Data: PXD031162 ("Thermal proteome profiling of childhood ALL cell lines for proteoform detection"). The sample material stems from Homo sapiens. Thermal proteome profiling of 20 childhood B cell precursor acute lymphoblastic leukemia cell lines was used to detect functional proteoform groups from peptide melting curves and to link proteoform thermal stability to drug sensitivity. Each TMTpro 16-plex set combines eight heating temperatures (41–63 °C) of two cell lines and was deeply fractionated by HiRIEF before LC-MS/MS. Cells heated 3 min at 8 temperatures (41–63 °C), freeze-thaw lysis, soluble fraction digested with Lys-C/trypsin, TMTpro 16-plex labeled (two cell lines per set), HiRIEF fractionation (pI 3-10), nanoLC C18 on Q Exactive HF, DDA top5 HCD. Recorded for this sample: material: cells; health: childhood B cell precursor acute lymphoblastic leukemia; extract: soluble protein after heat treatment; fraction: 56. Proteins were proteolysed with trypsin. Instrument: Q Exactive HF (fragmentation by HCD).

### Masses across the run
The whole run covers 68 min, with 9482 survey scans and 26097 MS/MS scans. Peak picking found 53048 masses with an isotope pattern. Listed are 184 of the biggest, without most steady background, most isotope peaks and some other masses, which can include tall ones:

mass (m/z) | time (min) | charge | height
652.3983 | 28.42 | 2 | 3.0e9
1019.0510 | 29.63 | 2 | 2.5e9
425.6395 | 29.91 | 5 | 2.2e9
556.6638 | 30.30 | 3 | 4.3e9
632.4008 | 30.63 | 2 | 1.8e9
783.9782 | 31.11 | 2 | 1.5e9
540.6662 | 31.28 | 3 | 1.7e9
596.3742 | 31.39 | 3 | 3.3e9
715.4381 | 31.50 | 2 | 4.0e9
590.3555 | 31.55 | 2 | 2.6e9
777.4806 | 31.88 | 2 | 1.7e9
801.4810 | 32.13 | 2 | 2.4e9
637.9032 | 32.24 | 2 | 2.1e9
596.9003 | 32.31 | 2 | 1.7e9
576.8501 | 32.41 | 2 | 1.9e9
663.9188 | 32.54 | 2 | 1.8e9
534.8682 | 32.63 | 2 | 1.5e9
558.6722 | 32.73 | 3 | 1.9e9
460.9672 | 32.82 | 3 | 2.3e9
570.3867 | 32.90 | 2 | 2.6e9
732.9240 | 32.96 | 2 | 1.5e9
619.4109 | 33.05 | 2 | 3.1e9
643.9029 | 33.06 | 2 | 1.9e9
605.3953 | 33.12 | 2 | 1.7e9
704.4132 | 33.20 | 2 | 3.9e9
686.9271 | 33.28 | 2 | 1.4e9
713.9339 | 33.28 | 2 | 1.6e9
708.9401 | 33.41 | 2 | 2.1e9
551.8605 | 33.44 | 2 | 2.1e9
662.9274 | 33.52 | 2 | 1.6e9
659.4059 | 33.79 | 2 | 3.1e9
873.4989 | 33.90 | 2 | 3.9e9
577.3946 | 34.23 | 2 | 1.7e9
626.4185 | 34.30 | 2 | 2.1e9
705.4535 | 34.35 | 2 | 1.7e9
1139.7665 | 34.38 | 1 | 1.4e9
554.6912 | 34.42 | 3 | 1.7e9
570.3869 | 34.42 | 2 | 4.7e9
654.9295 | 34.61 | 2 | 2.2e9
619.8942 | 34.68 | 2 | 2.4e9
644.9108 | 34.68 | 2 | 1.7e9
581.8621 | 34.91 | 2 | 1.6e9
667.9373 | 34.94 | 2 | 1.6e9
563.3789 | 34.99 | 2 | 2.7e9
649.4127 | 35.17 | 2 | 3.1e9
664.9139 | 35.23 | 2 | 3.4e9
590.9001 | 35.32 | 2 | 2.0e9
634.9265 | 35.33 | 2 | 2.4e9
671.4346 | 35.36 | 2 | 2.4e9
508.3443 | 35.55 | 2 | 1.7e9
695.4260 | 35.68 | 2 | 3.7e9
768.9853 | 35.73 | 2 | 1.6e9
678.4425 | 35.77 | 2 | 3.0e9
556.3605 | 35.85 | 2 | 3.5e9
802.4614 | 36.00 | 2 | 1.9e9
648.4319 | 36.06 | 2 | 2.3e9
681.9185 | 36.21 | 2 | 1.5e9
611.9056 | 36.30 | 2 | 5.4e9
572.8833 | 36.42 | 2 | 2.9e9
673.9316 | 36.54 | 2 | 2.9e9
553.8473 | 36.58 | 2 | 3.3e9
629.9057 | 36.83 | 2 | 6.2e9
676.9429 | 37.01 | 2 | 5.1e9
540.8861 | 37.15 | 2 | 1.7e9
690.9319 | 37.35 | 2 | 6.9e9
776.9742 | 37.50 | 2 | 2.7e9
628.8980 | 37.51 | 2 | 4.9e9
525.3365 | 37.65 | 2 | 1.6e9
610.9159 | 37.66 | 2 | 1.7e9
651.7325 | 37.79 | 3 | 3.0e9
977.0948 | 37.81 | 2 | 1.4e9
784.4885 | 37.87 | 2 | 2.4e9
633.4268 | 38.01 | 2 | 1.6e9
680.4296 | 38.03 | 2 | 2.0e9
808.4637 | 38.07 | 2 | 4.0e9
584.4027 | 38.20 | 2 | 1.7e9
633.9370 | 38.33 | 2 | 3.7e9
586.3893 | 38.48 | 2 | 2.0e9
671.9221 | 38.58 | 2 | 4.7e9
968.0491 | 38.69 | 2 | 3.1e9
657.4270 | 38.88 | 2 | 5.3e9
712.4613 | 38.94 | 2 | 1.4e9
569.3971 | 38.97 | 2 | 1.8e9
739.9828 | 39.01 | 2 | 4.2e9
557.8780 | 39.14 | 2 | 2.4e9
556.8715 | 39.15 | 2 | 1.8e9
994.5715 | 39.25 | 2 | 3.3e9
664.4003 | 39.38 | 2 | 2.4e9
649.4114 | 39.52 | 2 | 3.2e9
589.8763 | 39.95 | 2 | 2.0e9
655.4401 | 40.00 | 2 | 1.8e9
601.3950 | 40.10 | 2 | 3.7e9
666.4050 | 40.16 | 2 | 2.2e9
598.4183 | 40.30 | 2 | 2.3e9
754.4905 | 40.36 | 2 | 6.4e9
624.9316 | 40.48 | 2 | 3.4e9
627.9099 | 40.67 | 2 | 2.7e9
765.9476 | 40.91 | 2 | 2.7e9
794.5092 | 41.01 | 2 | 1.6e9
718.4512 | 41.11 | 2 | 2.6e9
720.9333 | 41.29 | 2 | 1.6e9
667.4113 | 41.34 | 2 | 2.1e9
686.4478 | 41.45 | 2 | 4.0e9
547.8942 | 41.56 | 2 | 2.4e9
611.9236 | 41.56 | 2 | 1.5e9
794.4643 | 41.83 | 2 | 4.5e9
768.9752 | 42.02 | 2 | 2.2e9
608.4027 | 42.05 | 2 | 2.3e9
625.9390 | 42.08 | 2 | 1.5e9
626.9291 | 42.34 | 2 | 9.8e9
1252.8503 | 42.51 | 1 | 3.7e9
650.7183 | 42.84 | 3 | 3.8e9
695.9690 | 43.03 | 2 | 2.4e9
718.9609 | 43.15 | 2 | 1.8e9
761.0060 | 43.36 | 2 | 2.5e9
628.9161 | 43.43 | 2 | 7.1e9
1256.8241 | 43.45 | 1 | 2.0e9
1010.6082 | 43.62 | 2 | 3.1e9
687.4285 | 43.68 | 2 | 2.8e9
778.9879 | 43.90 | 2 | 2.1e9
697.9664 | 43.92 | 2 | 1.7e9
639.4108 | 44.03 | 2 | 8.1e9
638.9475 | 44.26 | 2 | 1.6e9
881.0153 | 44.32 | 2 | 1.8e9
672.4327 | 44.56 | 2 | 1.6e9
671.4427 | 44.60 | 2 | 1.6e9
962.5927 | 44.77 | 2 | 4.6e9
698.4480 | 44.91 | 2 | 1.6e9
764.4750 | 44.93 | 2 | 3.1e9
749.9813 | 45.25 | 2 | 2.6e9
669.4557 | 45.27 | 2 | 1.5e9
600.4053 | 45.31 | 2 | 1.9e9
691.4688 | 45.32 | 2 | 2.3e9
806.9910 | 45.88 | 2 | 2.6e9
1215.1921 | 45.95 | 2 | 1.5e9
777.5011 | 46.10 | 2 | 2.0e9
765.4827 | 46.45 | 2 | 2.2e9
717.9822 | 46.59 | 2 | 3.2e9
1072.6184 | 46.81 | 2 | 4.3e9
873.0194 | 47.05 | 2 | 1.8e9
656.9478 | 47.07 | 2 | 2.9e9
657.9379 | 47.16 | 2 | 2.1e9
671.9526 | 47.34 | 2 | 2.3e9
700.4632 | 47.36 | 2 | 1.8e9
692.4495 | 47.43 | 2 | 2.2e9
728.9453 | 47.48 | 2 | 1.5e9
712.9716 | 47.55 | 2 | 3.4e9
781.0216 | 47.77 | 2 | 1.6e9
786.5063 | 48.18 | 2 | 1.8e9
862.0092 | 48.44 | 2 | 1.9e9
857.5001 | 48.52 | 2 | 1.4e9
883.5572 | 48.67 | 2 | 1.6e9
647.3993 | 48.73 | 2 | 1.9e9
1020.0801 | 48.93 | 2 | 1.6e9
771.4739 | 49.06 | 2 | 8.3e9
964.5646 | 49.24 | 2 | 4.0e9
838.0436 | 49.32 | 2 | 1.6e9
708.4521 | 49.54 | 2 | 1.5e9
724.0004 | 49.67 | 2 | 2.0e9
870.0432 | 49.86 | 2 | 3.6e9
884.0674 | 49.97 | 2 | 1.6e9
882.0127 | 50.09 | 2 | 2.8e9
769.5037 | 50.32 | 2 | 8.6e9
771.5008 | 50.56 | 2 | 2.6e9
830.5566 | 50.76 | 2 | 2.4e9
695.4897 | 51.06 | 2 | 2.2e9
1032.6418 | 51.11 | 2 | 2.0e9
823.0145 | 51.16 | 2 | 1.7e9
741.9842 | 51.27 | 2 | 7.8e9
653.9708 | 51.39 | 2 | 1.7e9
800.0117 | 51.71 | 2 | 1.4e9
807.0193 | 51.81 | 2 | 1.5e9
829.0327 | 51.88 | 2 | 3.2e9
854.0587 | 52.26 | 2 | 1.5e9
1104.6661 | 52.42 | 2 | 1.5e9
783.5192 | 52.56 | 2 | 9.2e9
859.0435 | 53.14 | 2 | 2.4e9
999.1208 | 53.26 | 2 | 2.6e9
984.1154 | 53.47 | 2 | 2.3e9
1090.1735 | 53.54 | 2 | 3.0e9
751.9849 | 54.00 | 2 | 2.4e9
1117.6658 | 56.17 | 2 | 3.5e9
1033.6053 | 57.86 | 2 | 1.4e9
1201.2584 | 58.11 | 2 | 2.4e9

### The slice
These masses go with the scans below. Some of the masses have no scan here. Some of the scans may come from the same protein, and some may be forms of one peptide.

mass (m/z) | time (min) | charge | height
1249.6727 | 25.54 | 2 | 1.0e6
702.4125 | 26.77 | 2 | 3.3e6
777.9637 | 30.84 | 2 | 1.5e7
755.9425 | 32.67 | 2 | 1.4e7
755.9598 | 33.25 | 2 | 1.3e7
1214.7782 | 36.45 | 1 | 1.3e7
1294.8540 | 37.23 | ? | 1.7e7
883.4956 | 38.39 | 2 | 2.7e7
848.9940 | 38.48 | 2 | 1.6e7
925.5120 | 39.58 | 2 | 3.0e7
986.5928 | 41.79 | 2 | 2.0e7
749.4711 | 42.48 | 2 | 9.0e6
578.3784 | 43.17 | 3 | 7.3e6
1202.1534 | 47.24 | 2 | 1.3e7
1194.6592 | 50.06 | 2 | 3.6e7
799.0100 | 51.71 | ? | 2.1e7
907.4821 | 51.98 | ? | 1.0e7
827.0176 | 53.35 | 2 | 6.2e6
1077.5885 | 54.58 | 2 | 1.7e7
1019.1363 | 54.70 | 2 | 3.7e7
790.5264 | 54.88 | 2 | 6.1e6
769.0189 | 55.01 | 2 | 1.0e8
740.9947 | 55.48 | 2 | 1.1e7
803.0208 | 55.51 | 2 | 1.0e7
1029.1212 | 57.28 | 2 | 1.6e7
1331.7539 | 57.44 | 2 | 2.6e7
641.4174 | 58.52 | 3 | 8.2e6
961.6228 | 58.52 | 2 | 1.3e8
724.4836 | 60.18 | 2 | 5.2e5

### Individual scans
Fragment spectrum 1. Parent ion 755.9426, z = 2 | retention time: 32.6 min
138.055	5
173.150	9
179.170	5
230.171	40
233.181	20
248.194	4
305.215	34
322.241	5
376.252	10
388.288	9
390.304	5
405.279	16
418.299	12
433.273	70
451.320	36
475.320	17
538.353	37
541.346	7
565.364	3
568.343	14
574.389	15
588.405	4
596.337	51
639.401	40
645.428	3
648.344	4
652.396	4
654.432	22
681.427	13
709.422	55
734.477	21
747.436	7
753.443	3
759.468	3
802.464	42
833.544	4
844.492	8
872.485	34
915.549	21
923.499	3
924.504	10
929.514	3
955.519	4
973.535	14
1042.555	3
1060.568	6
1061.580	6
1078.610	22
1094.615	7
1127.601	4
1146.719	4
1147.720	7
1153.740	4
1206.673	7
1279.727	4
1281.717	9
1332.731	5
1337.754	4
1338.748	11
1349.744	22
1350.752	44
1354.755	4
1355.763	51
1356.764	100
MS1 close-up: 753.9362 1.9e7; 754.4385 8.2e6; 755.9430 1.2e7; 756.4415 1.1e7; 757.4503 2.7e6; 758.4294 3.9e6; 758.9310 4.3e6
Peaks accounted for:
451.320	y1 +K(tmtpro)
538.353	y2 +S
639.401	y3 +T
802.464	y4 +Y
915.549	y5 +L
1078.610	y6 +Y
433.273	b1 +(tmtpro)-Q
596.337	b2 +Y
709.422	b3 +L
872.485	b4 +Y
973.535	b5 +T
1060.568	b6 +S
1061.580	y6-NH3
955.519	b5-H2O
1042.555	b6-H2O
405.279	a1
568.343	a2
681.427	a3
844.492	a4
747.436	precursor-NH3^2
305.215	cleaved tag
Interpretation: (tmtpro)-QYLYTSK(tmtpro)
Estimated probability: 99%
Competing matches: none

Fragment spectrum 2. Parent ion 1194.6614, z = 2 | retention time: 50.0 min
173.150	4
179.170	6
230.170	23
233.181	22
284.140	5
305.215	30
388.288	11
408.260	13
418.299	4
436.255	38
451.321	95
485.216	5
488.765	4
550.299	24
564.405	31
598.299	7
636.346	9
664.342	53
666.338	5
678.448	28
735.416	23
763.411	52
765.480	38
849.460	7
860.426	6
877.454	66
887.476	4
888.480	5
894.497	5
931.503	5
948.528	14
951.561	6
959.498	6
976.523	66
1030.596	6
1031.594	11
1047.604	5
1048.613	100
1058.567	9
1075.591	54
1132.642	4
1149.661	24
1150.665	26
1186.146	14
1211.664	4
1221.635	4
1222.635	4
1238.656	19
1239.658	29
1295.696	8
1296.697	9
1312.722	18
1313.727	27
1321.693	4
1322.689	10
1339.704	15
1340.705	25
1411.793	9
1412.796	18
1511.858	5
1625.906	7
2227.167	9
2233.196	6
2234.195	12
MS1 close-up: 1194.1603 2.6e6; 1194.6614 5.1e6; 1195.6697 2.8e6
Peaks accounted for:
451.321	y1 +K(tmtpro)
564.405	y2 +L
678.448	y3 +N
765.480	y4 +S
951.561	y5 +W
1048.613	y6 +P
1149.661	y7 +T
1312.722	y8 +Y
1411.793	y9 +V
436.255	b1 +(tmtpro)-M
550.299	b2 +N
664.342	b3 +N
763.411	b4 +V
877.454	b5 +N
976.523	b6 +V
1075.591	b7 +V
1238.656	b8 +Y
1339.704	b9 +T
1030.596	y6-H2O
1031.594	y6-NH3
1132.642	y7-NH3
1295.696	y8-NH3
860.426	b5-NH3
959.498	b6-NH3
1058.567	b7-NH3
1221.635	b8-NH3
1321.693	b9-H2O
408.260	a1
636.346	a3
735.416	a4
849.460	a5
948.528	a6
284.140	int(PW)
485.216	int(PWSN)
598.299	int(PWSNL)
305.215	cleaved tag
1150.665	y7 M+1
1222.635	b8-NH3 M+1
1239.658	b8 M+1
1296.697	y8-NH3 M+1
1313.727	y8 M+1
1322.689	b9-H2O M+1
1340.705	b9 M+1
1412.796	y9 M+1
Interpretation: (tmtpro)-MNNVNVVYTPWSNLK(tmtpro) via the M+1 peak
Estimated probability: 99%
Competing matches: none

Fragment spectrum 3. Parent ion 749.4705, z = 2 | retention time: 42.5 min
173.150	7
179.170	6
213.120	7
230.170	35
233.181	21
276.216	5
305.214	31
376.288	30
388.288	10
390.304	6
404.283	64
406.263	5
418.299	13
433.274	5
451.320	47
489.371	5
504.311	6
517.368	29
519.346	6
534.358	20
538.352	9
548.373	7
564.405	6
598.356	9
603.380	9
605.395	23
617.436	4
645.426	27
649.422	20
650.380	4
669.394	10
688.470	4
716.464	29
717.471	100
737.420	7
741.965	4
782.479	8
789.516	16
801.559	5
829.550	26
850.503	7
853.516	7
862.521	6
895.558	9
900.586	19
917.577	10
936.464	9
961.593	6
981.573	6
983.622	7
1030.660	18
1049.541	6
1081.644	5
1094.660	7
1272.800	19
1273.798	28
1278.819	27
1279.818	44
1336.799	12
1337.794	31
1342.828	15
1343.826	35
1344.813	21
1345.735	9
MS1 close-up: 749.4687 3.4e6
Peaks accounted for:
451.320	y1 +K(tmtpro)
598.356	y2 +M(ox)
669.394	y3 +A
782.479	y4 +L
853.516	y5 +A
981.573	y6 +Q
1094.660	y7 +I
404.283	b1 +(tmtpro)-V
517.368	b2 +I
645.426	b3 +Q
716.464	b4 +A
829.550	b5 +L
900.586	b6 +A
534.358	y2-CH4SO
605.395	y3-CH4SO
789.516	y5-CH4SO
917.577	y6-CH4SO
1030.660	y7-CH4SO
983.622	b7-CH4SO
376.288	a1
489.371	a2
617.436	a3
688.470	a4
801.559	a5
717.471	precursor-CH4SO^2
305.214	cleaved tag
Interpretation: (tmtpro)-VIQALAM(ox)K(tmtpro)
Estimated probability: 99%
Competing matches: none

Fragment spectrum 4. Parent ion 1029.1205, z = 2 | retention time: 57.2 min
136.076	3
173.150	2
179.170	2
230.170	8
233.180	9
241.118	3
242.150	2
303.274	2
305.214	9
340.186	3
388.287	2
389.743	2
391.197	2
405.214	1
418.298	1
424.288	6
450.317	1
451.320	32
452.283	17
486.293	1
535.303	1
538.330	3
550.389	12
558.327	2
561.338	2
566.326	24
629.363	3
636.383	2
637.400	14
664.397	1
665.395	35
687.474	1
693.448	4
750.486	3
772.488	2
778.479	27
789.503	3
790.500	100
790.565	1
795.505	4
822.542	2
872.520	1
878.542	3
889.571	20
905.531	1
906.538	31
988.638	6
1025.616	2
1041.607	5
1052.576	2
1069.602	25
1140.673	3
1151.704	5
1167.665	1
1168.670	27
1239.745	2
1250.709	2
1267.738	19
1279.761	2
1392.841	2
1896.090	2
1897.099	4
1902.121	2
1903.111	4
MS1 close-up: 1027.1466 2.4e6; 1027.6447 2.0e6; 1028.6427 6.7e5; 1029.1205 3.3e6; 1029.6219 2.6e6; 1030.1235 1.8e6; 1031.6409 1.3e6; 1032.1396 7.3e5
Peaks accounted for:
451.320	y1 +K(tmtpro)
550.389	y2 +V
693.448	y3 +E(me)
790.500	y4 +P
889.571	y5 +V
988.638	y6 +V
1151.704	y7 +Y
1279.761	y8 +Q
1392.841	y9 +L
452.283	b1 +(tmtpro)-F
566.326	b2 +N
665.395	b3 +V
778.479	b4 +L
906.538	b5 +Q
1069.602	b6 +Y
1168.670	b7 +V
1267.738	b8 +V
772.488	y4-H2O
1052.576	b6-NH3
1250.709	b8-NH3
424.288	a1
538.330	a2
637.400	a3
750.486	a4
878.542	a5
1041.607	a6
1140.673	a7
1239.745	a8
241.118	int(PE(me))
242.150	int(LQ)
340.186	int(VPE(me))
391.197	int(QYV)
405.214	int(LQY)
136.076	imm. Y
305.214	cleaved tag
Interpretation: (tmtpro)-FNVLQYVVPE(me)VK(tmtpro)
Estimated probability: 90%
Competing matches: none

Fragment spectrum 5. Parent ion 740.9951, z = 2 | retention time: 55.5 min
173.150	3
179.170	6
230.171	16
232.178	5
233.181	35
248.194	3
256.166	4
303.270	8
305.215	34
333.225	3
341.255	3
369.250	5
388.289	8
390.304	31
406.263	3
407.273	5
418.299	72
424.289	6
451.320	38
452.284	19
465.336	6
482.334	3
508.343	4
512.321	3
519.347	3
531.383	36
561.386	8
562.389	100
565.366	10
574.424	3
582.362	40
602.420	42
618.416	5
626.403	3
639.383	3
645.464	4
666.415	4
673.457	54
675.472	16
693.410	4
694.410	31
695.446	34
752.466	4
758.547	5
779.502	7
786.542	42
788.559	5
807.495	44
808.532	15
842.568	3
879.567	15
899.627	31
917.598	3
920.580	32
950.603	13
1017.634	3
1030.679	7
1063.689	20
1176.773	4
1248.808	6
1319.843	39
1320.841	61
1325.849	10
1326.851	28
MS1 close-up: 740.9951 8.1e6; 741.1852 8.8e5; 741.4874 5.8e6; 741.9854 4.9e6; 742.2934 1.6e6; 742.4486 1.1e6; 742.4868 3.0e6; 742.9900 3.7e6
Peaks accounted for:
451.320	y1 +K(tmtpro)
582.362	y2 +M
695.446	y3 +I
808.532	y4 +I
879.567	y5 +A
950.603	y6 +A
1063.689	y7 +L
418.299	b1 +(tmtpro)-I
531.383	b2 +L
602.420	b3 +A
673.457	b4 +A
786.542	b5 +I
899.627	b6 +I
390.304	a1
574.424	a3
645.464	a4
758.547	a5
256.166	int(LAA)
369.250	int(LAAI)
305.215	cleaved tag
Interpretation: (tmtpro)-ILAAIIMK(tmtpro)
Estimated probability: 99%
Competing matches: none

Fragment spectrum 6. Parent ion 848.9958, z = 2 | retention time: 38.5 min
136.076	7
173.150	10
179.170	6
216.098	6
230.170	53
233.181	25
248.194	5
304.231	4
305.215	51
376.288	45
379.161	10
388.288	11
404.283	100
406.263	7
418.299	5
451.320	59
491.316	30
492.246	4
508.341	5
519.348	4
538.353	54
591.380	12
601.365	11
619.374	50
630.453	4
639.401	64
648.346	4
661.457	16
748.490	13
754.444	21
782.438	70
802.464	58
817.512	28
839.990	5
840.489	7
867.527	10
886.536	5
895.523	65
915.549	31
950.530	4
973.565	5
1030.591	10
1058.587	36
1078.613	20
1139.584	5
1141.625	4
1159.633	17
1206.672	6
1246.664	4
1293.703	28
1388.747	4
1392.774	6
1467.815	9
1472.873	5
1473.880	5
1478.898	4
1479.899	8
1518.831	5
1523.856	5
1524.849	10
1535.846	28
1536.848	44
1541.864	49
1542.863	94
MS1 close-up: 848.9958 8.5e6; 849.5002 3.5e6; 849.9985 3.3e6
Relative to scan 1, this peptide measures about 186.11 Da heavier. The peaks in common include scan 1's y1, y2, y3, y4, y5 and y6. Moved by the same mass: scan 1's b1 to 619.374 (b3 here), b2 to 782.438 (b4 here), b3 to 895.523 (b5 here), b4 to 1058.587 (b6 here), b5 to 1159.633 (b7 here).
Peaks accounted for:
451.320	y1 +K(tmtpro)
538.353	y2 +S
639.401	y3 +T
802.464	y4 +Y
915.549	y5 +L
1078.613	y6 +Y
1206.672	y7 +Q
1293.703	y8 +S
404.283	b1 +(tmtpro)-V
491.316	b2 +S
619.374	b3 +Q
782.438	b4 +Y
895.523	b5 +L
1058.587	b6 +Y
1159.633	b7 +T
1246.664	b8 +S
601.365	b3-H2O
1141.625	b7-H2O
376.288	a1
591.380	a3
754.444	a4
867.527	a5
1030.591	a6
839.990	precursor-H2O^2
216.098	int(SQ)
379.161	int(SQY)
492.246	int(SQYL)
136.076	imm. Y
305.215	cleaved tag
840.489	precursor-H2O^2 M+1
Interpretation: (tmtpro)-VSQYLYTSK(tmtpro)
Estimated probability: 99%
Competing matches: none

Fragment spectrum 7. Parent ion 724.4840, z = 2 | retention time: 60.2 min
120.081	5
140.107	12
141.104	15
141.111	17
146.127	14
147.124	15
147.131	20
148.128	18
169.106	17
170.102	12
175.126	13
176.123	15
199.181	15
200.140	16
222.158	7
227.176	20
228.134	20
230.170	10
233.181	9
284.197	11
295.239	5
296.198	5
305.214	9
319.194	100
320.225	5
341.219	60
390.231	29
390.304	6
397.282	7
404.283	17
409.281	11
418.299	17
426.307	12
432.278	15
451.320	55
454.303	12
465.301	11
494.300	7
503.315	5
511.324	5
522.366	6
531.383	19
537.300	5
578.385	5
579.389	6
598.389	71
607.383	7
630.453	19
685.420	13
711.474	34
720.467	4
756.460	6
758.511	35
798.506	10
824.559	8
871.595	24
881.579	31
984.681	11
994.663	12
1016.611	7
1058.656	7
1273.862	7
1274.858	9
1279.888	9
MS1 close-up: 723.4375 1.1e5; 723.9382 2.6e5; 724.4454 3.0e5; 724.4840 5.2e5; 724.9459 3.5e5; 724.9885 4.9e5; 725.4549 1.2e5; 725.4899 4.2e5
Peaks accounted for:
451.320	y1 +K(tmtpro)
598.389	y2 +F
711.474	y3 +I
824.559	y4 +L
881.579	y5 +G
994.663	y6 +L
227.176	b2 +LL
341.219	b3 +N
454.303	b4 +I
607.383	b6-NH3
720.467	b7-NH3
199.181	a2
426.307	a4
284.197	int(ILG)
397.282	int(ILGL)
120.081	imm. F
305.214	cleaved tag
Interpretation: LLNILGLIFK(tmtpro)
Estimated probability: 99%
Competing matches: none

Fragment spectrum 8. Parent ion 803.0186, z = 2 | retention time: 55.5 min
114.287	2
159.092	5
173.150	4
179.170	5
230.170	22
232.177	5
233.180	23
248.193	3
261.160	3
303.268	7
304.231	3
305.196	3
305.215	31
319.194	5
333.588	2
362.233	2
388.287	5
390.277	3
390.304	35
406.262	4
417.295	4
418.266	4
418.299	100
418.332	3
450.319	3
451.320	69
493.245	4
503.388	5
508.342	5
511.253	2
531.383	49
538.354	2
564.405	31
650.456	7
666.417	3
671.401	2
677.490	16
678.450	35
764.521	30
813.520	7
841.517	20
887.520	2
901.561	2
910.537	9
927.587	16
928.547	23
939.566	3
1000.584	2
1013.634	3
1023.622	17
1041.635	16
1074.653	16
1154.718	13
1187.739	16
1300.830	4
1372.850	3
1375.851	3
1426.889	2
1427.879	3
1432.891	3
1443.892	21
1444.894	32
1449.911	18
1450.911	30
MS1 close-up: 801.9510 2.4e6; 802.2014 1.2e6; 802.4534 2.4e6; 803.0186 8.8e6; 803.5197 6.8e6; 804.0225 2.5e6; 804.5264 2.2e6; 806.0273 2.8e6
Peaks accounted for:
451.320	y1 +K(tmtpro)
564.405	y2 +I
677.490	y3 +L
764.521	y4 +S
927.587	y5 +Y
1074.653	y6 +F
1187.739	y7 +I
418.299	b1 +(tmtpro)-I
531.383	b2 +I
678.450	b3 +F
841.517	b4 +Y
928.547	b5 +S
1041.635	b6 +L
1154.718	b7 +I
910.537	b5-H2O
1023.622	b6-H2O
390.304	a1
503.388	a2
650.456	a3
813.520	a4
1013.634	a6
261.160	int(IF)
511.253	int(IFYS)
305.215	cleaved tag
Interpretation: (tmtpro)-IIFYSLIK(tmtpro)
Estimated probability: 99%
Competing matches: none

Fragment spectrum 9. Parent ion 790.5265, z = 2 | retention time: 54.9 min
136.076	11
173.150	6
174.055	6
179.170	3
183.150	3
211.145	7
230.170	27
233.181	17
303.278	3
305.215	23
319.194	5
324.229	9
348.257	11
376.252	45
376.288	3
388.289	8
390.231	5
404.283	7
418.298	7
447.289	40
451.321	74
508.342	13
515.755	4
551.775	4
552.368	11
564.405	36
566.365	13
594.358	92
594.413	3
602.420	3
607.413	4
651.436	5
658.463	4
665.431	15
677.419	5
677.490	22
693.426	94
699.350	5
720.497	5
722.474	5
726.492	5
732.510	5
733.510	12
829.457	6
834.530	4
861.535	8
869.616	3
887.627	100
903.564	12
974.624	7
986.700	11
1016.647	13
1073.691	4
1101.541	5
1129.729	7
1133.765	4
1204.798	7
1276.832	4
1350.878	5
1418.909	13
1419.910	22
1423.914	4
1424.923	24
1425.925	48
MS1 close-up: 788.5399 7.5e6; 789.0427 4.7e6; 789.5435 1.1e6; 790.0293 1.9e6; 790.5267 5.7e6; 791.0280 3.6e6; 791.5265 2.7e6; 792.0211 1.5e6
Peaks accounted for:
451.321	y1 +K(tmtpro)
564.405	y2 +L
677.490	y3 +L
887.627	y5 +PL
986.700	y6 +V
1133.765	y7 +F
1204.798	y8 +A
376.252	b1 +(tmtpro)-A
447.289	b2 +A
594.358	b3 +F
693.426	b4 +V
903.564	b6 +PL
1016.647	b7 +L
1129.729	b8 +L
348.257	a1
566.365	a3
665.431	a4
183.150	int(PL-CO)
211.145	int(PL)
324.229	int(PLL)
305.215	cleaved tag
Interpretation: (tmtpro)-AAFVPLLLK(tmtpro)
Estimated probability: 99%
Competing matches: none

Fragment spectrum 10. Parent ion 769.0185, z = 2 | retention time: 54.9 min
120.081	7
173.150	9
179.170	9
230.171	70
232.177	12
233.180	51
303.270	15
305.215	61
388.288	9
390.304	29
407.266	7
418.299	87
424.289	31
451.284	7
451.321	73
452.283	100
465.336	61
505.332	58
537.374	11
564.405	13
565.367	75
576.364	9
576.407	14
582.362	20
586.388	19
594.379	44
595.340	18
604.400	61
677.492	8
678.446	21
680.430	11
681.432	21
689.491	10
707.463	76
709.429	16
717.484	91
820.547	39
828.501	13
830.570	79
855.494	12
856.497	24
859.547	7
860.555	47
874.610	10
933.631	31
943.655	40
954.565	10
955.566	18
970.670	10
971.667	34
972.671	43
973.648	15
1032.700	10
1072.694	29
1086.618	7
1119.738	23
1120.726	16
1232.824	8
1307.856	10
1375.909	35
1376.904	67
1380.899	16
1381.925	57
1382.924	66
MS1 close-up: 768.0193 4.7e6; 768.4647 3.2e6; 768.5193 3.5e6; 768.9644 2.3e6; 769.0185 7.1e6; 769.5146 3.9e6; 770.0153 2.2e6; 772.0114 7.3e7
Peaks accounted for:
451.321	y1 +K(tmtpro)
594.379	y2 +E(me)
707.463	y3 +L
820.547	y4 +L
933.631	y5 +L
1032.700	y6 +V
1119.738	y7 +S
418.299	b1 +(tmtpro)-L
505.332	b2 +S
604.400	b3 +V
717.484	b4 +L
830.570	b5 +L
943.655	b6 +L
576.364	y2-H2O
586.388	b3-H2O
390.304	a1
576.407	a3
689.491	a4
305.215	cleaved tag
Interpretation: (tmtpro)-LSVLLLE(me)K(tmtpro)
Estimated probability: 90%
Competing matches: none

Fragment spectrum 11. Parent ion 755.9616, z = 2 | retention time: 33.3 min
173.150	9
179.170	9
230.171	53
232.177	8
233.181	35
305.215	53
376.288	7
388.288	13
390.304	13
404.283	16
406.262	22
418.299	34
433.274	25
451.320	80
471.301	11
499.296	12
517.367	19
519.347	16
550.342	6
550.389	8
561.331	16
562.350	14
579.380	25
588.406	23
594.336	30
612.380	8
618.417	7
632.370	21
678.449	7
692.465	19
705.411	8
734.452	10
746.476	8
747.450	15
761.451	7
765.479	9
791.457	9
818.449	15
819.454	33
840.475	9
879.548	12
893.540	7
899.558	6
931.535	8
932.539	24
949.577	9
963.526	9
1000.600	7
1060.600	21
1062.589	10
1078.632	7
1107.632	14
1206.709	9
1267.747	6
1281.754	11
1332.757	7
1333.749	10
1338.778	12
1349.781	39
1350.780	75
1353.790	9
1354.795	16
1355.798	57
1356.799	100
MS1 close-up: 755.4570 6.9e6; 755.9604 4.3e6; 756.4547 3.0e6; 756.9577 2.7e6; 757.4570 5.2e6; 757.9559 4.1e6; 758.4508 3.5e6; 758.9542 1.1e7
Peaks accounted for:
451.320	y1 +K(tmtpro)
579.380	y2 +Q
692.465	y3 +L
1107.632	y7
404.283	b1 +(tmtpro)-V
562.350	b3 +SA
705.411	b4 +E(me)
819.454	b5 +N
932.539	b6 +L
1060.600	b7 +Q
376.288	a1
791.457	a5
747.450	precursor-NH3^2
305.215	cleaved tag
Interpretation: (tmtpro)-VSAE(me)NLQK(tmtpro)
Estimated probability: 90%
Competing matches: none

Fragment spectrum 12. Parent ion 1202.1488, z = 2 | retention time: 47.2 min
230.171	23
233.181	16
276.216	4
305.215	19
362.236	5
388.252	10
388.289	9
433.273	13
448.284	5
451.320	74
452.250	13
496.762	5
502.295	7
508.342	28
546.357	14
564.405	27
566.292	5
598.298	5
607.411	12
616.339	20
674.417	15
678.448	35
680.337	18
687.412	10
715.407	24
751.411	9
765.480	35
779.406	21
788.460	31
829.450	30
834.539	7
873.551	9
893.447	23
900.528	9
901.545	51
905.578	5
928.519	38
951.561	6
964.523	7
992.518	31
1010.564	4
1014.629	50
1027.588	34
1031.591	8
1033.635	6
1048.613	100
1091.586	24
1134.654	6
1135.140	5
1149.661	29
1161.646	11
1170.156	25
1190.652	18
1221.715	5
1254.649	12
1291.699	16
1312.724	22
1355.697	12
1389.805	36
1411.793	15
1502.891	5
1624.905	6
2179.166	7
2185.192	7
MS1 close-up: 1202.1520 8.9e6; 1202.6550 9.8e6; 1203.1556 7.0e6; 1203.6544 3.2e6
Peaks accounted for:
451.320	y1 +K(tmtpro)
564.405	y2 +L
678.448	y3 +N
765.480	y4 +S
951.561	y5 +W
1048.613	y6 +P
1149.661	y7 +T
1312.724	y8 +Y
1411.793	y9 +V
1624.905	y11 +NV
452.250	b1 +(tmtpro)-M(ox)
566.292	b2 +N
680.337	b3 +N
779.406	b4 +V
893.447	b5 +N
992.518	b6 +V
1091.586	b7 +V
1254.649	b8 +Y
1355.697	b9 +T
1031.591	y6-NH3
502.295	b2-CH4SO
616.339	b3-CH4SO
715.407	b4-CH4SO
829.450	b5-CH4SO
928.519	b6-CH4SO
1027.588	b7-CH4SO
1190.652	b8-CH4SO
1291.699	b9-CH4SO
751.411	a4
964.523	a6
1170.156	precursor-CH4SO^2
598.298	int(PWSNL)
305.215	cleaved tag
Interpretation: (tmtpro)-M(ox)NNVNVVYTPWSNLK(tmtpro)
Estimated probability: 90%
Competing matches: none

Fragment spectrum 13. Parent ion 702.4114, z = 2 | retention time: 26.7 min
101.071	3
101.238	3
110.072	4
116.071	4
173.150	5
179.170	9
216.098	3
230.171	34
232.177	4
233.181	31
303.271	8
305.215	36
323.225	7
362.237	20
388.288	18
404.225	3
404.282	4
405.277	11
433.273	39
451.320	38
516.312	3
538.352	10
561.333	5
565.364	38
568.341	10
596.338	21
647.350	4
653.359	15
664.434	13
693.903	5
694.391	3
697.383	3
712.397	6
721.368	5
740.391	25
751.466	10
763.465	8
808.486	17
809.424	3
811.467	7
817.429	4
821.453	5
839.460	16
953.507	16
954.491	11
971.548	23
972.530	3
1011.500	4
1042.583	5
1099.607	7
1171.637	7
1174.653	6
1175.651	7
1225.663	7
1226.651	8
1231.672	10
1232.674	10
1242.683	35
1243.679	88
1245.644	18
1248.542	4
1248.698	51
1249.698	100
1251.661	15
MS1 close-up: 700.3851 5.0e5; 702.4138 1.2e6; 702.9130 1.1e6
Peaks accounted for:
451.320	y1 +K(tmtpro)
565.364	y2 +N
664.434	y3 +V
751.466	y4 +S
808.486	y5 +G
971.548	y6 +Y
1042.583	y7 +A
362.237	b1 +(tmtpro)-G
433.273	b2 +A
596.338	b3 +Y
653.359	b4 +G
740.391	b5 +S
839.460	b6 +V
953.507	b7 +N
821.453	b6-H2O
405.277	a2
568.341	a3
712.397	a5
811.467	a6
693.903	precursor-NH3^2
305.215	cleaved tag
Interpretation: (tmtpro)-GAYGSVNK(tmtpro)
Estimated probability: 99%
Competing matches: none

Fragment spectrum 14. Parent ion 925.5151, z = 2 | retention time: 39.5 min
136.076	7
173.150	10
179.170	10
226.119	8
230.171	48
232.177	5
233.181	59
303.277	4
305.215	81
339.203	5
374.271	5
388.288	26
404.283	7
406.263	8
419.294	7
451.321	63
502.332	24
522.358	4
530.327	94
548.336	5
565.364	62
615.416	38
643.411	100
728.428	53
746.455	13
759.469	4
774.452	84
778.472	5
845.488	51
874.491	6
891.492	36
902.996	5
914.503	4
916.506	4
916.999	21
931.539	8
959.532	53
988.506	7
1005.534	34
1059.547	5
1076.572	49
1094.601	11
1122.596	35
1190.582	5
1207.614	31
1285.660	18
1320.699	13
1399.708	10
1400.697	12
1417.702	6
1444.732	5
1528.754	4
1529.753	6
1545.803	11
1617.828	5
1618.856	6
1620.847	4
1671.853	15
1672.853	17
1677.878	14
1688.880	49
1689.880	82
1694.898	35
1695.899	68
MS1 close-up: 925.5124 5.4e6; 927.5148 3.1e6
Peaks accounted for:
451.321	y1 +K(tmtpro)
565.364	y2 +N
728.428	y3 +Y
891.492	y4 +Y
1005.534	y5 +N
1076.572	y6 +A
1207.614	y7 +M
1320.699	y8 +L
530.327	b2 +(tmtpro)-PQ
643.411	b3 +L
774.452	b4 +M
845.488	b5 +A
959.532	b6 +N
1122.596	b7 +Y
1285.660	b8 +Y
1399.708	b9 +N
548.336	y2-NH3
988.506	y5-NH3
1059.547	y6-NH3
1190.582	y7-NH3
374.271	a1
502.332	a2
615.416	a3
746.455	a4
931.539	a6
1094.601	a7
916.506	precursor-H2O^2
916.999	precursor-NH3^2
136.076	imm. Y
305.215	cleaved tag
Interpretation: (tmtpro)-PQLMANYYNK(tmtpro)
Estimated probability: 99%
Competing matches: none

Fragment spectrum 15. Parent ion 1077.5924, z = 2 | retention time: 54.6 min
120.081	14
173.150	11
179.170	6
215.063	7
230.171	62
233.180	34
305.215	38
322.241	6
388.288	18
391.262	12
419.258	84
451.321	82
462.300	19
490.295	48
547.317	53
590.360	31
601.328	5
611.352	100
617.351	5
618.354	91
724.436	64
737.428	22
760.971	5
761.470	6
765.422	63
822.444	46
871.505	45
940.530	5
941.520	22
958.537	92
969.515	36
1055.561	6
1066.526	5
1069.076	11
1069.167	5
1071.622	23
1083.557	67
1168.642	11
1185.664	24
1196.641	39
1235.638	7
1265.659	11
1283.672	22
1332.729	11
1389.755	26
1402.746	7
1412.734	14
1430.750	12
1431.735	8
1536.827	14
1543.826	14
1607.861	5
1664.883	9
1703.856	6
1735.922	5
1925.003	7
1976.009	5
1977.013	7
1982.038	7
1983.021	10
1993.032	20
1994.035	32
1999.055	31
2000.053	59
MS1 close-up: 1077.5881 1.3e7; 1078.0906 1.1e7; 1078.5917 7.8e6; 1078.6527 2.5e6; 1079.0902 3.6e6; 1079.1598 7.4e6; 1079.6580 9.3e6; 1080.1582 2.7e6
Peaks accounted for:
451.321	y1 +K(tmtpro)
611.352	y2 +C(cam)
724.436	y3 +L
871.505	y4 +F
958.537	y5 +S
1071.622	y6 +I
1185.664	y7 +N
1332.729	y8 +F
1389.755	y9 +G
1536.827	y10 +F
1607.861	y11 +A
1664.883	y12 +G
1735.922	y13 +A
419.258	b1 +(tmtpro)-N
490.295	b2 +A
547.317	b3 +G
618.354	b4 +A
765.422	b5 +F
822.444	b6 +G
969.515	b7 +F
1083.557	b8 +N
1196.641	b9 +I
1283.672	b10 +S
1430.750	b11 +F
1543.826	b12 +L
1703.856	b13 +C(cam)
940.530	y5-H2O
1168.642	y7-NH3
601.328	b4-NH3
1066.526	b8-NH3
1265.659	b10-H2O
1412.734	b11-H2O
391.262	a1
462.300	a2
590.360	a4
737.428	a5
941.520	a7
1055.561	a8
1402.746	a11
1069.076	precursor-NH3^2
120.081	imm. F
305.215	cleaved tag
Interpretation: (tmtpro)-NAGAFGFNISFLC(cam)K(tmtpro)
Estimated probability: 99%
Competing matches: none

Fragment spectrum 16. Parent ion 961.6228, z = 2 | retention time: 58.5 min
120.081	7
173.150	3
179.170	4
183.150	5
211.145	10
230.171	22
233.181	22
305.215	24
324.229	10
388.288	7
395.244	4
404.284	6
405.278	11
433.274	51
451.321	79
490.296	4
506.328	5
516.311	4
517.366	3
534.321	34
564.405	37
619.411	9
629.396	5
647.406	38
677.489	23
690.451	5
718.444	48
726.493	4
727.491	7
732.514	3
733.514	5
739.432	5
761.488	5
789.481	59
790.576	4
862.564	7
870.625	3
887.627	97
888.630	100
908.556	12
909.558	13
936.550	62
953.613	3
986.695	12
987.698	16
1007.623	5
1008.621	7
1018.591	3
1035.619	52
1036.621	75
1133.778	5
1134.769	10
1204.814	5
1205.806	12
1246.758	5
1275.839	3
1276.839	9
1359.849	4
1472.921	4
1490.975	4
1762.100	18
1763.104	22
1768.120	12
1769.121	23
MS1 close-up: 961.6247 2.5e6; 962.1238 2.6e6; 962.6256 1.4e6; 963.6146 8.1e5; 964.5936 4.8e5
Against scan 9, the neutral mass is about 342.19 Da heavier. Shared peaks include scan 9's y1, y2, y3, y5 and y6. Moved by the same mass: scan 9's b1 to 718.444 (b4 here), b2 to 789.481 (b5 here), b3 to 936.550 (b6 here), b4 to 1035.619 (b7 here).
Peaks accounted for:
451.321	y1 +K(tmtpro)
564.405	y2 +L
677.489	y3 +L
790.576	y4 +L
887.627	y5 +P
986.695	y6 +V
1275.839	y9 +AAF
433.274	b1 +(tmtpro)-Q
534.321	b2 +T
647.406	b3 +L
718.444	b4 +A
789.481	b5 +A
936.550	b6 +F
1035.619	b7 +V
516.311	b2-H2O
629.396	b3-H2O
1018.591	b7-NH3
405.278	a1
506.328	a2
619.411	a3
690.451	a4
761.488	a5
908.556	a6
1007.623	a7
183.150	int(PL-CO)
211.145	int(PL)
324.229	int(PLL)
120.081	imm. F
305.215	cleaved tag
888.630	y5 M+1
909.558	a6 M+1
Interpretation: (tmtpro)-QTLAAFVPLLLK(tmtpro)
Estimated probability: 99%
Competing matches: none

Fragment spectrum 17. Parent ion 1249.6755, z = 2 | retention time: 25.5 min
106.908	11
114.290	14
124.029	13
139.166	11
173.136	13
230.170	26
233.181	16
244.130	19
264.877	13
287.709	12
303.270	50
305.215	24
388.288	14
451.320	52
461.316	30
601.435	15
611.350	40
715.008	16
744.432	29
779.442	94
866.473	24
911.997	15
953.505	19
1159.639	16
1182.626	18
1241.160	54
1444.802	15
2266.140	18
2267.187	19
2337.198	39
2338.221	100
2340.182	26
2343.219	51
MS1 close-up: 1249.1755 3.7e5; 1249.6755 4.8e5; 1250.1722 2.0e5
Peaks accounted for:
451.320	y1 +K(tmtpro)
611.350	y2 +C(cam)
779.442	y4 +PA
866.473	y5 +S
953.505	y6 +S
461.316	b1 +(tmtpro)-R
744.432	b4 +GPE
1159.639	b8
305.215	cleaved tag
Interpretation: (tmtpro)-RGPEVTSQGVQTSSPAC(cam)K(tmtpro) via the M+1 peak
Estimated probability: 99%
Competing matches: none

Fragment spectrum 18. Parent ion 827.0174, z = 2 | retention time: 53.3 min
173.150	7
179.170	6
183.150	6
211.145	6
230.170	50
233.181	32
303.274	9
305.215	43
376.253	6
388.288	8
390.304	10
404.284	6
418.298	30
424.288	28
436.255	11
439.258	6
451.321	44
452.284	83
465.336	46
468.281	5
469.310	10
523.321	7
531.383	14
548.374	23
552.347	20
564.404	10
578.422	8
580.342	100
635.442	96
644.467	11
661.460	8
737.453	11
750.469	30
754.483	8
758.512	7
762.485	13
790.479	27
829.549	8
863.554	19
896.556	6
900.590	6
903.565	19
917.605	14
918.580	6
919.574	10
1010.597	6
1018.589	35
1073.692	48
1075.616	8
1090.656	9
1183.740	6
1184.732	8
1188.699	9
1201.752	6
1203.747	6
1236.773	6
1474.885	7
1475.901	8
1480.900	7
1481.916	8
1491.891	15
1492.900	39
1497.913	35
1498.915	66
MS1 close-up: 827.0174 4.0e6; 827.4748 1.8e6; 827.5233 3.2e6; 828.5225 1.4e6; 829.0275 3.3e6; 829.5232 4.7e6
Peaks accounted for: no ion series assigned
Interpretation: unknown

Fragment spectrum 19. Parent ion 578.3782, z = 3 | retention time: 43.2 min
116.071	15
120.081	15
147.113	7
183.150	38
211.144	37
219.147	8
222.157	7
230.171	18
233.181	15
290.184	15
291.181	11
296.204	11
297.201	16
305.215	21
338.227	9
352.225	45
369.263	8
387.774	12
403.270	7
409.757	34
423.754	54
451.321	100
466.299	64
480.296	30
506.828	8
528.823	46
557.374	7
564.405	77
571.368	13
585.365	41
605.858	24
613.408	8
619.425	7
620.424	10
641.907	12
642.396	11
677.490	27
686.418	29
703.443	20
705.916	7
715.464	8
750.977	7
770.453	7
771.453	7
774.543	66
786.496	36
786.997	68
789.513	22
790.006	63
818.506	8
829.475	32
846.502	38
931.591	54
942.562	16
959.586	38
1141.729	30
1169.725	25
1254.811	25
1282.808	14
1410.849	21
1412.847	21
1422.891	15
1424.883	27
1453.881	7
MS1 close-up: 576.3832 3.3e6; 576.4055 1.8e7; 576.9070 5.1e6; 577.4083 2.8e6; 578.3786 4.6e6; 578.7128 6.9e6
Peaks accounted for:
451.321	y1 +K(tmtpro)
564.405	y2 +I
677.490	y3 +L
774.543	y4 +P
387.774	y4^2
703.443	b3 +(tmtpro)-RLE
352.225	b3^2
846.502	b4 +E(me)
423.754	b4^2
959.586	b5 +I
480.296	b5^2
528.823	b6^2 +P
1169.725	b7 +L
585.365	b7^2
1282.808	b8 +I
641.907	b8^2
571.368	y7-H2O^2
1254.811	y8-H2O
557.374	b2-NH3
686.418	b3-NH3
829.475	b4-NH3
942.562	b5-NH3
818.506	a4
931.591	a5
1141.729	a7
183.150	int(IP-CO)
211.144	int(IP)
305.215	cleaved tag
Interpretation: (tmtpro)-RLEE(me)IPLIK(tmtpro)
Estimated probability: 90%
Competing matches: none

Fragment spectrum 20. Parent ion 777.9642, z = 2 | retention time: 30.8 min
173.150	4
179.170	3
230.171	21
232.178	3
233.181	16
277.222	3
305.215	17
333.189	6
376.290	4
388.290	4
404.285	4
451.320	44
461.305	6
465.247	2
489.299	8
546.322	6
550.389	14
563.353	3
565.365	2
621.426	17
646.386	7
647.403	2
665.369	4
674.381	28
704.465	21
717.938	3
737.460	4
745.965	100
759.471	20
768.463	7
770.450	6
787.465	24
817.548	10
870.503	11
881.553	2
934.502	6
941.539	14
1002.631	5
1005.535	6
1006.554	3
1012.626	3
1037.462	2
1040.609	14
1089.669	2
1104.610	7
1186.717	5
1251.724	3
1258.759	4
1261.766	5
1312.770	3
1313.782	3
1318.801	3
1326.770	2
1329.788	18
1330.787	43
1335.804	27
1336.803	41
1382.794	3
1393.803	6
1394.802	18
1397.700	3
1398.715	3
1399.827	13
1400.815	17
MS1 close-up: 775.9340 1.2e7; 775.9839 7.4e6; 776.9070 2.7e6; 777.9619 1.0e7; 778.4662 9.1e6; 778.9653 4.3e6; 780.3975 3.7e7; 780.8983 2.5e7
Peaks accounted for:
451.320	y1 +K(tmtpro)
550.389	y2 +V
621.426	y3 +A
768.463	y4 +M(ox)
881.553	y5 +I
489.299	b2 +(tmtpro)-PS
546.322	b3 +G
674.381	b4 +Q
787.465	b5 +I
934.502	b6 +M(ox)
1005.535	b7 +A
1104.610	b8 +V
704.465	y4-CH4SO
817.548	y5-CH4SO
1002.631	y7-CH4SO
870.503	b6-CH4SO
941.539	b7-CH4SO
1040.609	b8-CH4SO
461.305	a2
646.386	a4
759.471	a5
745.965	precursor-CH4SO^2
305.215	cleaved tag
Interpretation: (tmtpro)-PSGQIM(ox)AVK(tmtpro)
Estimated probability: 99%
Competing matches: none

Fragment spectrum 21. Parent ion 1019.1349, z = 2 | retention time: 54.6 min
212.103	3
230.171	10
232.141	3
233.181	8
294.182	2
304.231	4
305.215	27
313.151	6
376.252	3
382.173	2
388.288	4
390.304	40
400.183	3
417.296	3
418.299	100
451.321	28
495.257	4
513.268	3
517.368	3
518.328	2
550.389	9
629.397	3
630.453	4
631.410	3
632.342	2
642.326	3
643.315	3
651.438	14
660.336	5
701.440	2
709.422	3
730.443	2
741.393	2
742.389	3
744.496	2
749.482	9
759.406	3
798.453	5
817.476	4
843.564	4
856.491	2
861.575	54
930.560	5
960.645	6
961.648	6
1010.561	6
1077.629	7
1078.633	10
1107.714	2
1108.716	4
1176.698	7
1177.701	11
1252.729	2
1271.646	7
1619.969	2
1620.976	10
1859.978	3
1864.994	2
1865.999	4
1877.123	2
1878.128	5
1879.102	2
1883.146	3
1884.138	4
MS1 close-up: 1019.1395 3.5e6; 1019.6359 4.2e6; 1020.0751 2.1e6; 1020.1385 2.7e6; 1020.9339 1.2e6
Peaks accounted for:
451.321	y1 +K(tmtpro)
550.389	y2 +V
651.438	y3 +T
861.575	y5 +PL
960.645	y6 +V
1107.714	y7 +F
1619.969	y12
418.299	b1 +(tmtpro)-I
629.397	b3 +PN
730.443	b4 +T
817.476	b5 +S
930.560	b6 +L
1077.629	b7 +F
1176.698	b8 +V
843.564	y5-H2O
390.304	a1
212.103	int(PN)
313.151	int(PNT)
400.183	int(PNTS)
513.268	int(PNTSL)
660.336	int(PNTSLF)
305.215	cleaved tag
961.648	y6 M+1
Interpretation: (tmtpro)-IPNTSLFVPLTVK(tmtpro)
Estimated probability: 99%
Competing matches: none

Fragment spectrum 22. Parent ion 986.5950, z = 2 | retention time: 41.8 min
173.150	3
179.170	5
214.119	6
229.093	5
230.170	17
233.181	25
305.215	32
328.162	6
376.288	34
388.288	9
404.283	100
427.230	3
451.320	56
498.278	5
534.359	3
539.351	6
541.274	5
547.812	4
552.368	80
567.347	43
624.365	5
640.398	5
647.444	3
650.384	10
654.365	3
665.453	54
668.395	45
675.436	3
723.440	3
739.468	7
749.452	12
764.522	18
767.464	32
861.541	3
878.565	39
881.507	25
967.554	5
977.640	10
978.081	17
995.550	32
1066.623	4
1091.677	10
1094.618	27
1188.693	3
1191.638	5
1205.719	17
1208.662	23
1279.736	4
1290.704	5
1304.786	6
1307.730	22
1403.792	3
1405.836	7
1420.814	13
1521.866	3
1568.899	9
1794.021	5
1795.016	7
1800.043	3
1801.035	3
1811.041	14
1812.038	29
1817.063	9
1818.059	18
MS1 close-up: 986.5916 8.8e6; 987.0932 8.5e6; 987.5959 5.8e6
Peaks accounted for:
451.320	y1 +K(tmtpro)
552.368	y2 +T
665.453	y3 +I
764.522	y4 +V
878.565	y5 +N
977.640	y6 +V
1091.677	y7 +N
1205.719	y8 +N
1304.786	y9 +V
1405.836	y10 +T
1568.899	y11 +Y
404.283	b1 +(tmtpro)-V
567.347	b2 +Y
668.395	b3 +T
767.464	b4 +V
881.507	b5 +N
995.550	b6 +N
1094.618	b7 +V
1208.662	b8 +N
1307.730	b9 +V
1420.814	b10 +I
1521.866	b11 +T
534.359	y2-H2O
647.444	y3-H2O
861.541	y5-NH3
1188.693	y8-NH3
650.384	b3-H2O
749.452	b4-H2O
1191.638	b8-NH3
1290.704	b9-NH3
1403.792	b10-NH3
376.288	a1
539.351	a2
640.398	a3
739.468	a4
967.554	a6
1066.623	a7
1279.736	a9
978.081	precursor-NH3^2
214.119	int(VN)
229.093	int(NN)
328.162	int(VNN)
427.230	int(VNNV)
305.215	cleaved tag
Interpretation: (tmtpro)-VYTVNNVNVITK(tmtpro)
Estimated probability: 99%
Competing matches: none

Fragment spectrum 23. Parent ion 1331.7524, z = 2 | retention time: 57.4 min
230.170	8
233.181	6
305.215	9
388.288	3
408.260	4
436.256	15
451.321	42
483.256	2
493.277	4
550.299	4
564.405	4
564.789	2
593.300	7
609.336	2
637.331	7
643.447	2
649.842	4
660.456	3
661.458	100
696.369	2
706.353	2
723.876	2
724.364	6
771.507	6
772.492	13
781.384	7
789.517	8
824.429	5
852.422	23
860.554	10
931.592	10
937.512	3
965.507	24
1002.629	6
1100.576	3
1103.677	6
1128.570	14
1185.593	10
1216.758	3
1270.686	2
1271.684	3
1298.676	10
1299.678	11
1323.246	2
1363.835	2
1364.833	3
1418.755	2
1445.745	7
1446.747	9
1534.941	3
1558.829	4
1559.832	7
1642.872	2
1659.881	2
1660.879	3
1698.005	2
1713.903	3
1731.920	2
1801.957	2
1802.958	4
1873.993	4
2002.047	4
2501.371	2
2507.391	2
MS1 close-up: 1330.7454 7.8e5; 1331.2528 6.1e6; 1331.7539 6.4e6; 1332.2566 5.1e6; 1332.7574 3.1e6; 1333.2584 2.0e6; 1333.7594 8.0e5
Peaks accounted for:
451.321	y1 +K(tmtpro)
564.405	y2 +L
661.458	y3 +P
789.517	y4 +Q
860.554	y5 +A
931.592	y6 +A
1002.629	y7 +A
1103.677	y8 +T
1216.758	y9 +L
1363.835	y10 +F
436.256	b1 +(tmtpro)-M
493.277	b2 +G
550.299	b3 +G
637.331	b4 +S
724.364	b5 +S
781.384	b6 +G
852.422	b7 +A
965.507	b8 +L
1128.570	b9 +Y
1185.593	b10 +G
1298.676	b11 +L
1445.745	b12 +F
1558.829	b13 +L
1659.881	b14 +T
1801.957	b16 +AA
643.447	y3-H2O
771.507	y4-H2O
772.492	y4-NH3
706.353	b5-H2O
408.260	a1
609.336	a4
696.369	a5
824.429	a7
937.512	a8
1100.576	a9
1270.686	a11
305.215	cleaved tag
1271.684	a11 M+1
1299.678	b11 M+1
1364.833	y10 M+1
1446.747	b12 M+1
1559.832	b13 M+1
1660.879	b14 M+1
1802.958	b16 M+1
Interpretation: (tmtpro)-MGGSSGALYGLFLTAAAQPLK(tmtpro) via the M+1 peak
Estimated probability: 99%
Competing matches: none

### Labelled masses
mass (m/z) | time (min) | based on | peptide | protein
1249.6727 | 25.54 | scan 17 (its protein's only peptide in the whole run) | (tmtpro)-RGPEVTSQGVQTSSPAC(cam)K(tmtpro) via the M+1 peak | ATXN2 (rests on one peptide)
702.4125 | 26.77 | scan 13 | (tmtpro)-GAYGSVNK(tmtpro) | MAP2K4
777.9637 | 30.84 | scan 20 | (tmtpro)-PSGQIM(ox)AVK(tmtpro) | MAP2K4 (or a close relative)
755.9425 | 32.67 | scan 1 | (tmtpro)-QYLYTSK(tmtpro) | DIAPH1
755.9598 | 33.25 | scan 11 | (tmtpro)-VSAE(me)NLQK(tmtpro) | DIAPH1
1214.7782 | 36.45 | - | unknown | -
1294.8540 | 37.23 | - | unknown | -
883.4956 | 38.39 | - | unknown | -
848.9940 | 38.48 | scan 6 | (tmtpro)-VSQYLYTSK(tmtpro) | DIAPH1
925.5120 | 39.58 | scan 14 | (tmtpro)-PQLMANYYNK(tmtpro) | EIF3A
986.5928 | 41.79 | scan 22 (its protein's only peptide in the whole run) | (tmtpro)-VYTVNNVNVITK(tmtpro) | ANKRD13A (rests on one peptide)
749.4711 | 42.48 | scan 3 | (tmtpro)-VIQALAM(ox)K(tmtpro) | LRPPRC
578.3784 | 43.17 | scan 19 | (tmtpro)-RLEE(me)IPLIK(tmtpro) | EIF3A
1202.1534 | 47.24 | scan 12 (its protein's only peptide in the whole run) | (tmtpro)-M(ox)NNVNVVYTPWSNLK(tmtpro) | CCDC25 (rests on one peptide)
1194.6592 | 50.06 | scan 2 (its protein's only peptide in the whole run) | (tmtpro)-MNNVNVVYTPWSNLK(tmtpro) via the M+1 peak | CCDC25 (rests on one peptide)
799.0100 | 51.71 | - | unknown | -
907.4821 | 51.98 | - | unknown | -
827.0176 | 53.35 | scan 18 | unknown | -
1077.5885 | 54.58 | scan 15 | (tmtpro)-NAGAFGFNISFLC(cam)K(tmtpro) | DIAPH1
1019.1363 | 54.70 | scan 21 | (tmtpro)-IPNTSLFVPLTVK(tmtpro) | SUPV3L1
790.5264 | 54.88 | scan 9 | (tmtpro)-AAFVPLLLK(tmtpro) | NCAPD2
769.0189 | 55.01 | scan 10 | (tmtpro)-LSVLLLE(me)K(tmtpro) | TKFC
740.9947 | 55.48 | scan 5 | (tmtpro)-ILAAIIMK(tmtpro) | ADAR
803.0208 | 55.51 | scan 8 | (tmtpro)-IIFYSLIK(tmtpro) | SUPV3L1
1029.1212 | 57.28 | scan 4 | (tmtpro)-FNVLQYVVPE(me)VK(tmtpro) | EIF3A
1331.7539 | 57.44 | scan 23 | (tmtpro)-MGGSSGALYGLFLTAAAQPLK(tmtpro) via the M+1 peak | TKFC
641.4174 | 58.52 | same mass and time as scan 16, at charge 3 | (tmtpro)-QTLAAFVPLLLK(tmtpro) | NCAPD2
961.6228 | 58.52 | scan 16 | (tmtpro)-QTLAAFVPLLLK(tmtpro) | NCAPD2
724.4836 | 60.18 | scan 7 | LLNILGLIFK(tmtpro) | NCAPD2

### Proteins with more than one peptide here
- Scans 1, 6, 11 and 15: 4 peptides of Protein diaphanous homolog 1 (DIAPH1, O60610). These scans cover residues 125-133, 993-1006 and 1050-1057 of its 1272 residues.
- Scans 4, 14 and 19: 3 peptides of Eukaryotic translation initiation factor 3 subunit A (EIF3A, Q14152). These scans cover residues 269-278, 377-388 and 703-711 of its 1382 residues.
- Scans 7, 9 and 16: 3 peptides of Condensin complex subunit 1 (NCAPD2, Q15021). These scans cover residues 562-571 and 1009-1020 of its 1401 residues.
- Scans 8 and 21: 2 peptides of ATP-dependent RNA helicase SUPV3L1, mitochondrial (SUPV3L1, Q8IYB8). These scans cover residues 58-70 and 438-445 of its 786 residues.
- Scans 10 and 23: 2 peptides of Triokinase/FMN cyclase (TKFC, Q3LXA3). These scans cover residues 435-463 of its 575 residues.
- Scans 13 and 20: 2 peptides of Dual specificity mitogen-activated protein kinase kinase 4 (MAP2K4, P45985). These scans cover residues 111-118 and 123-131 of its 399 residues. 1 of the peptides could also come from a close relative.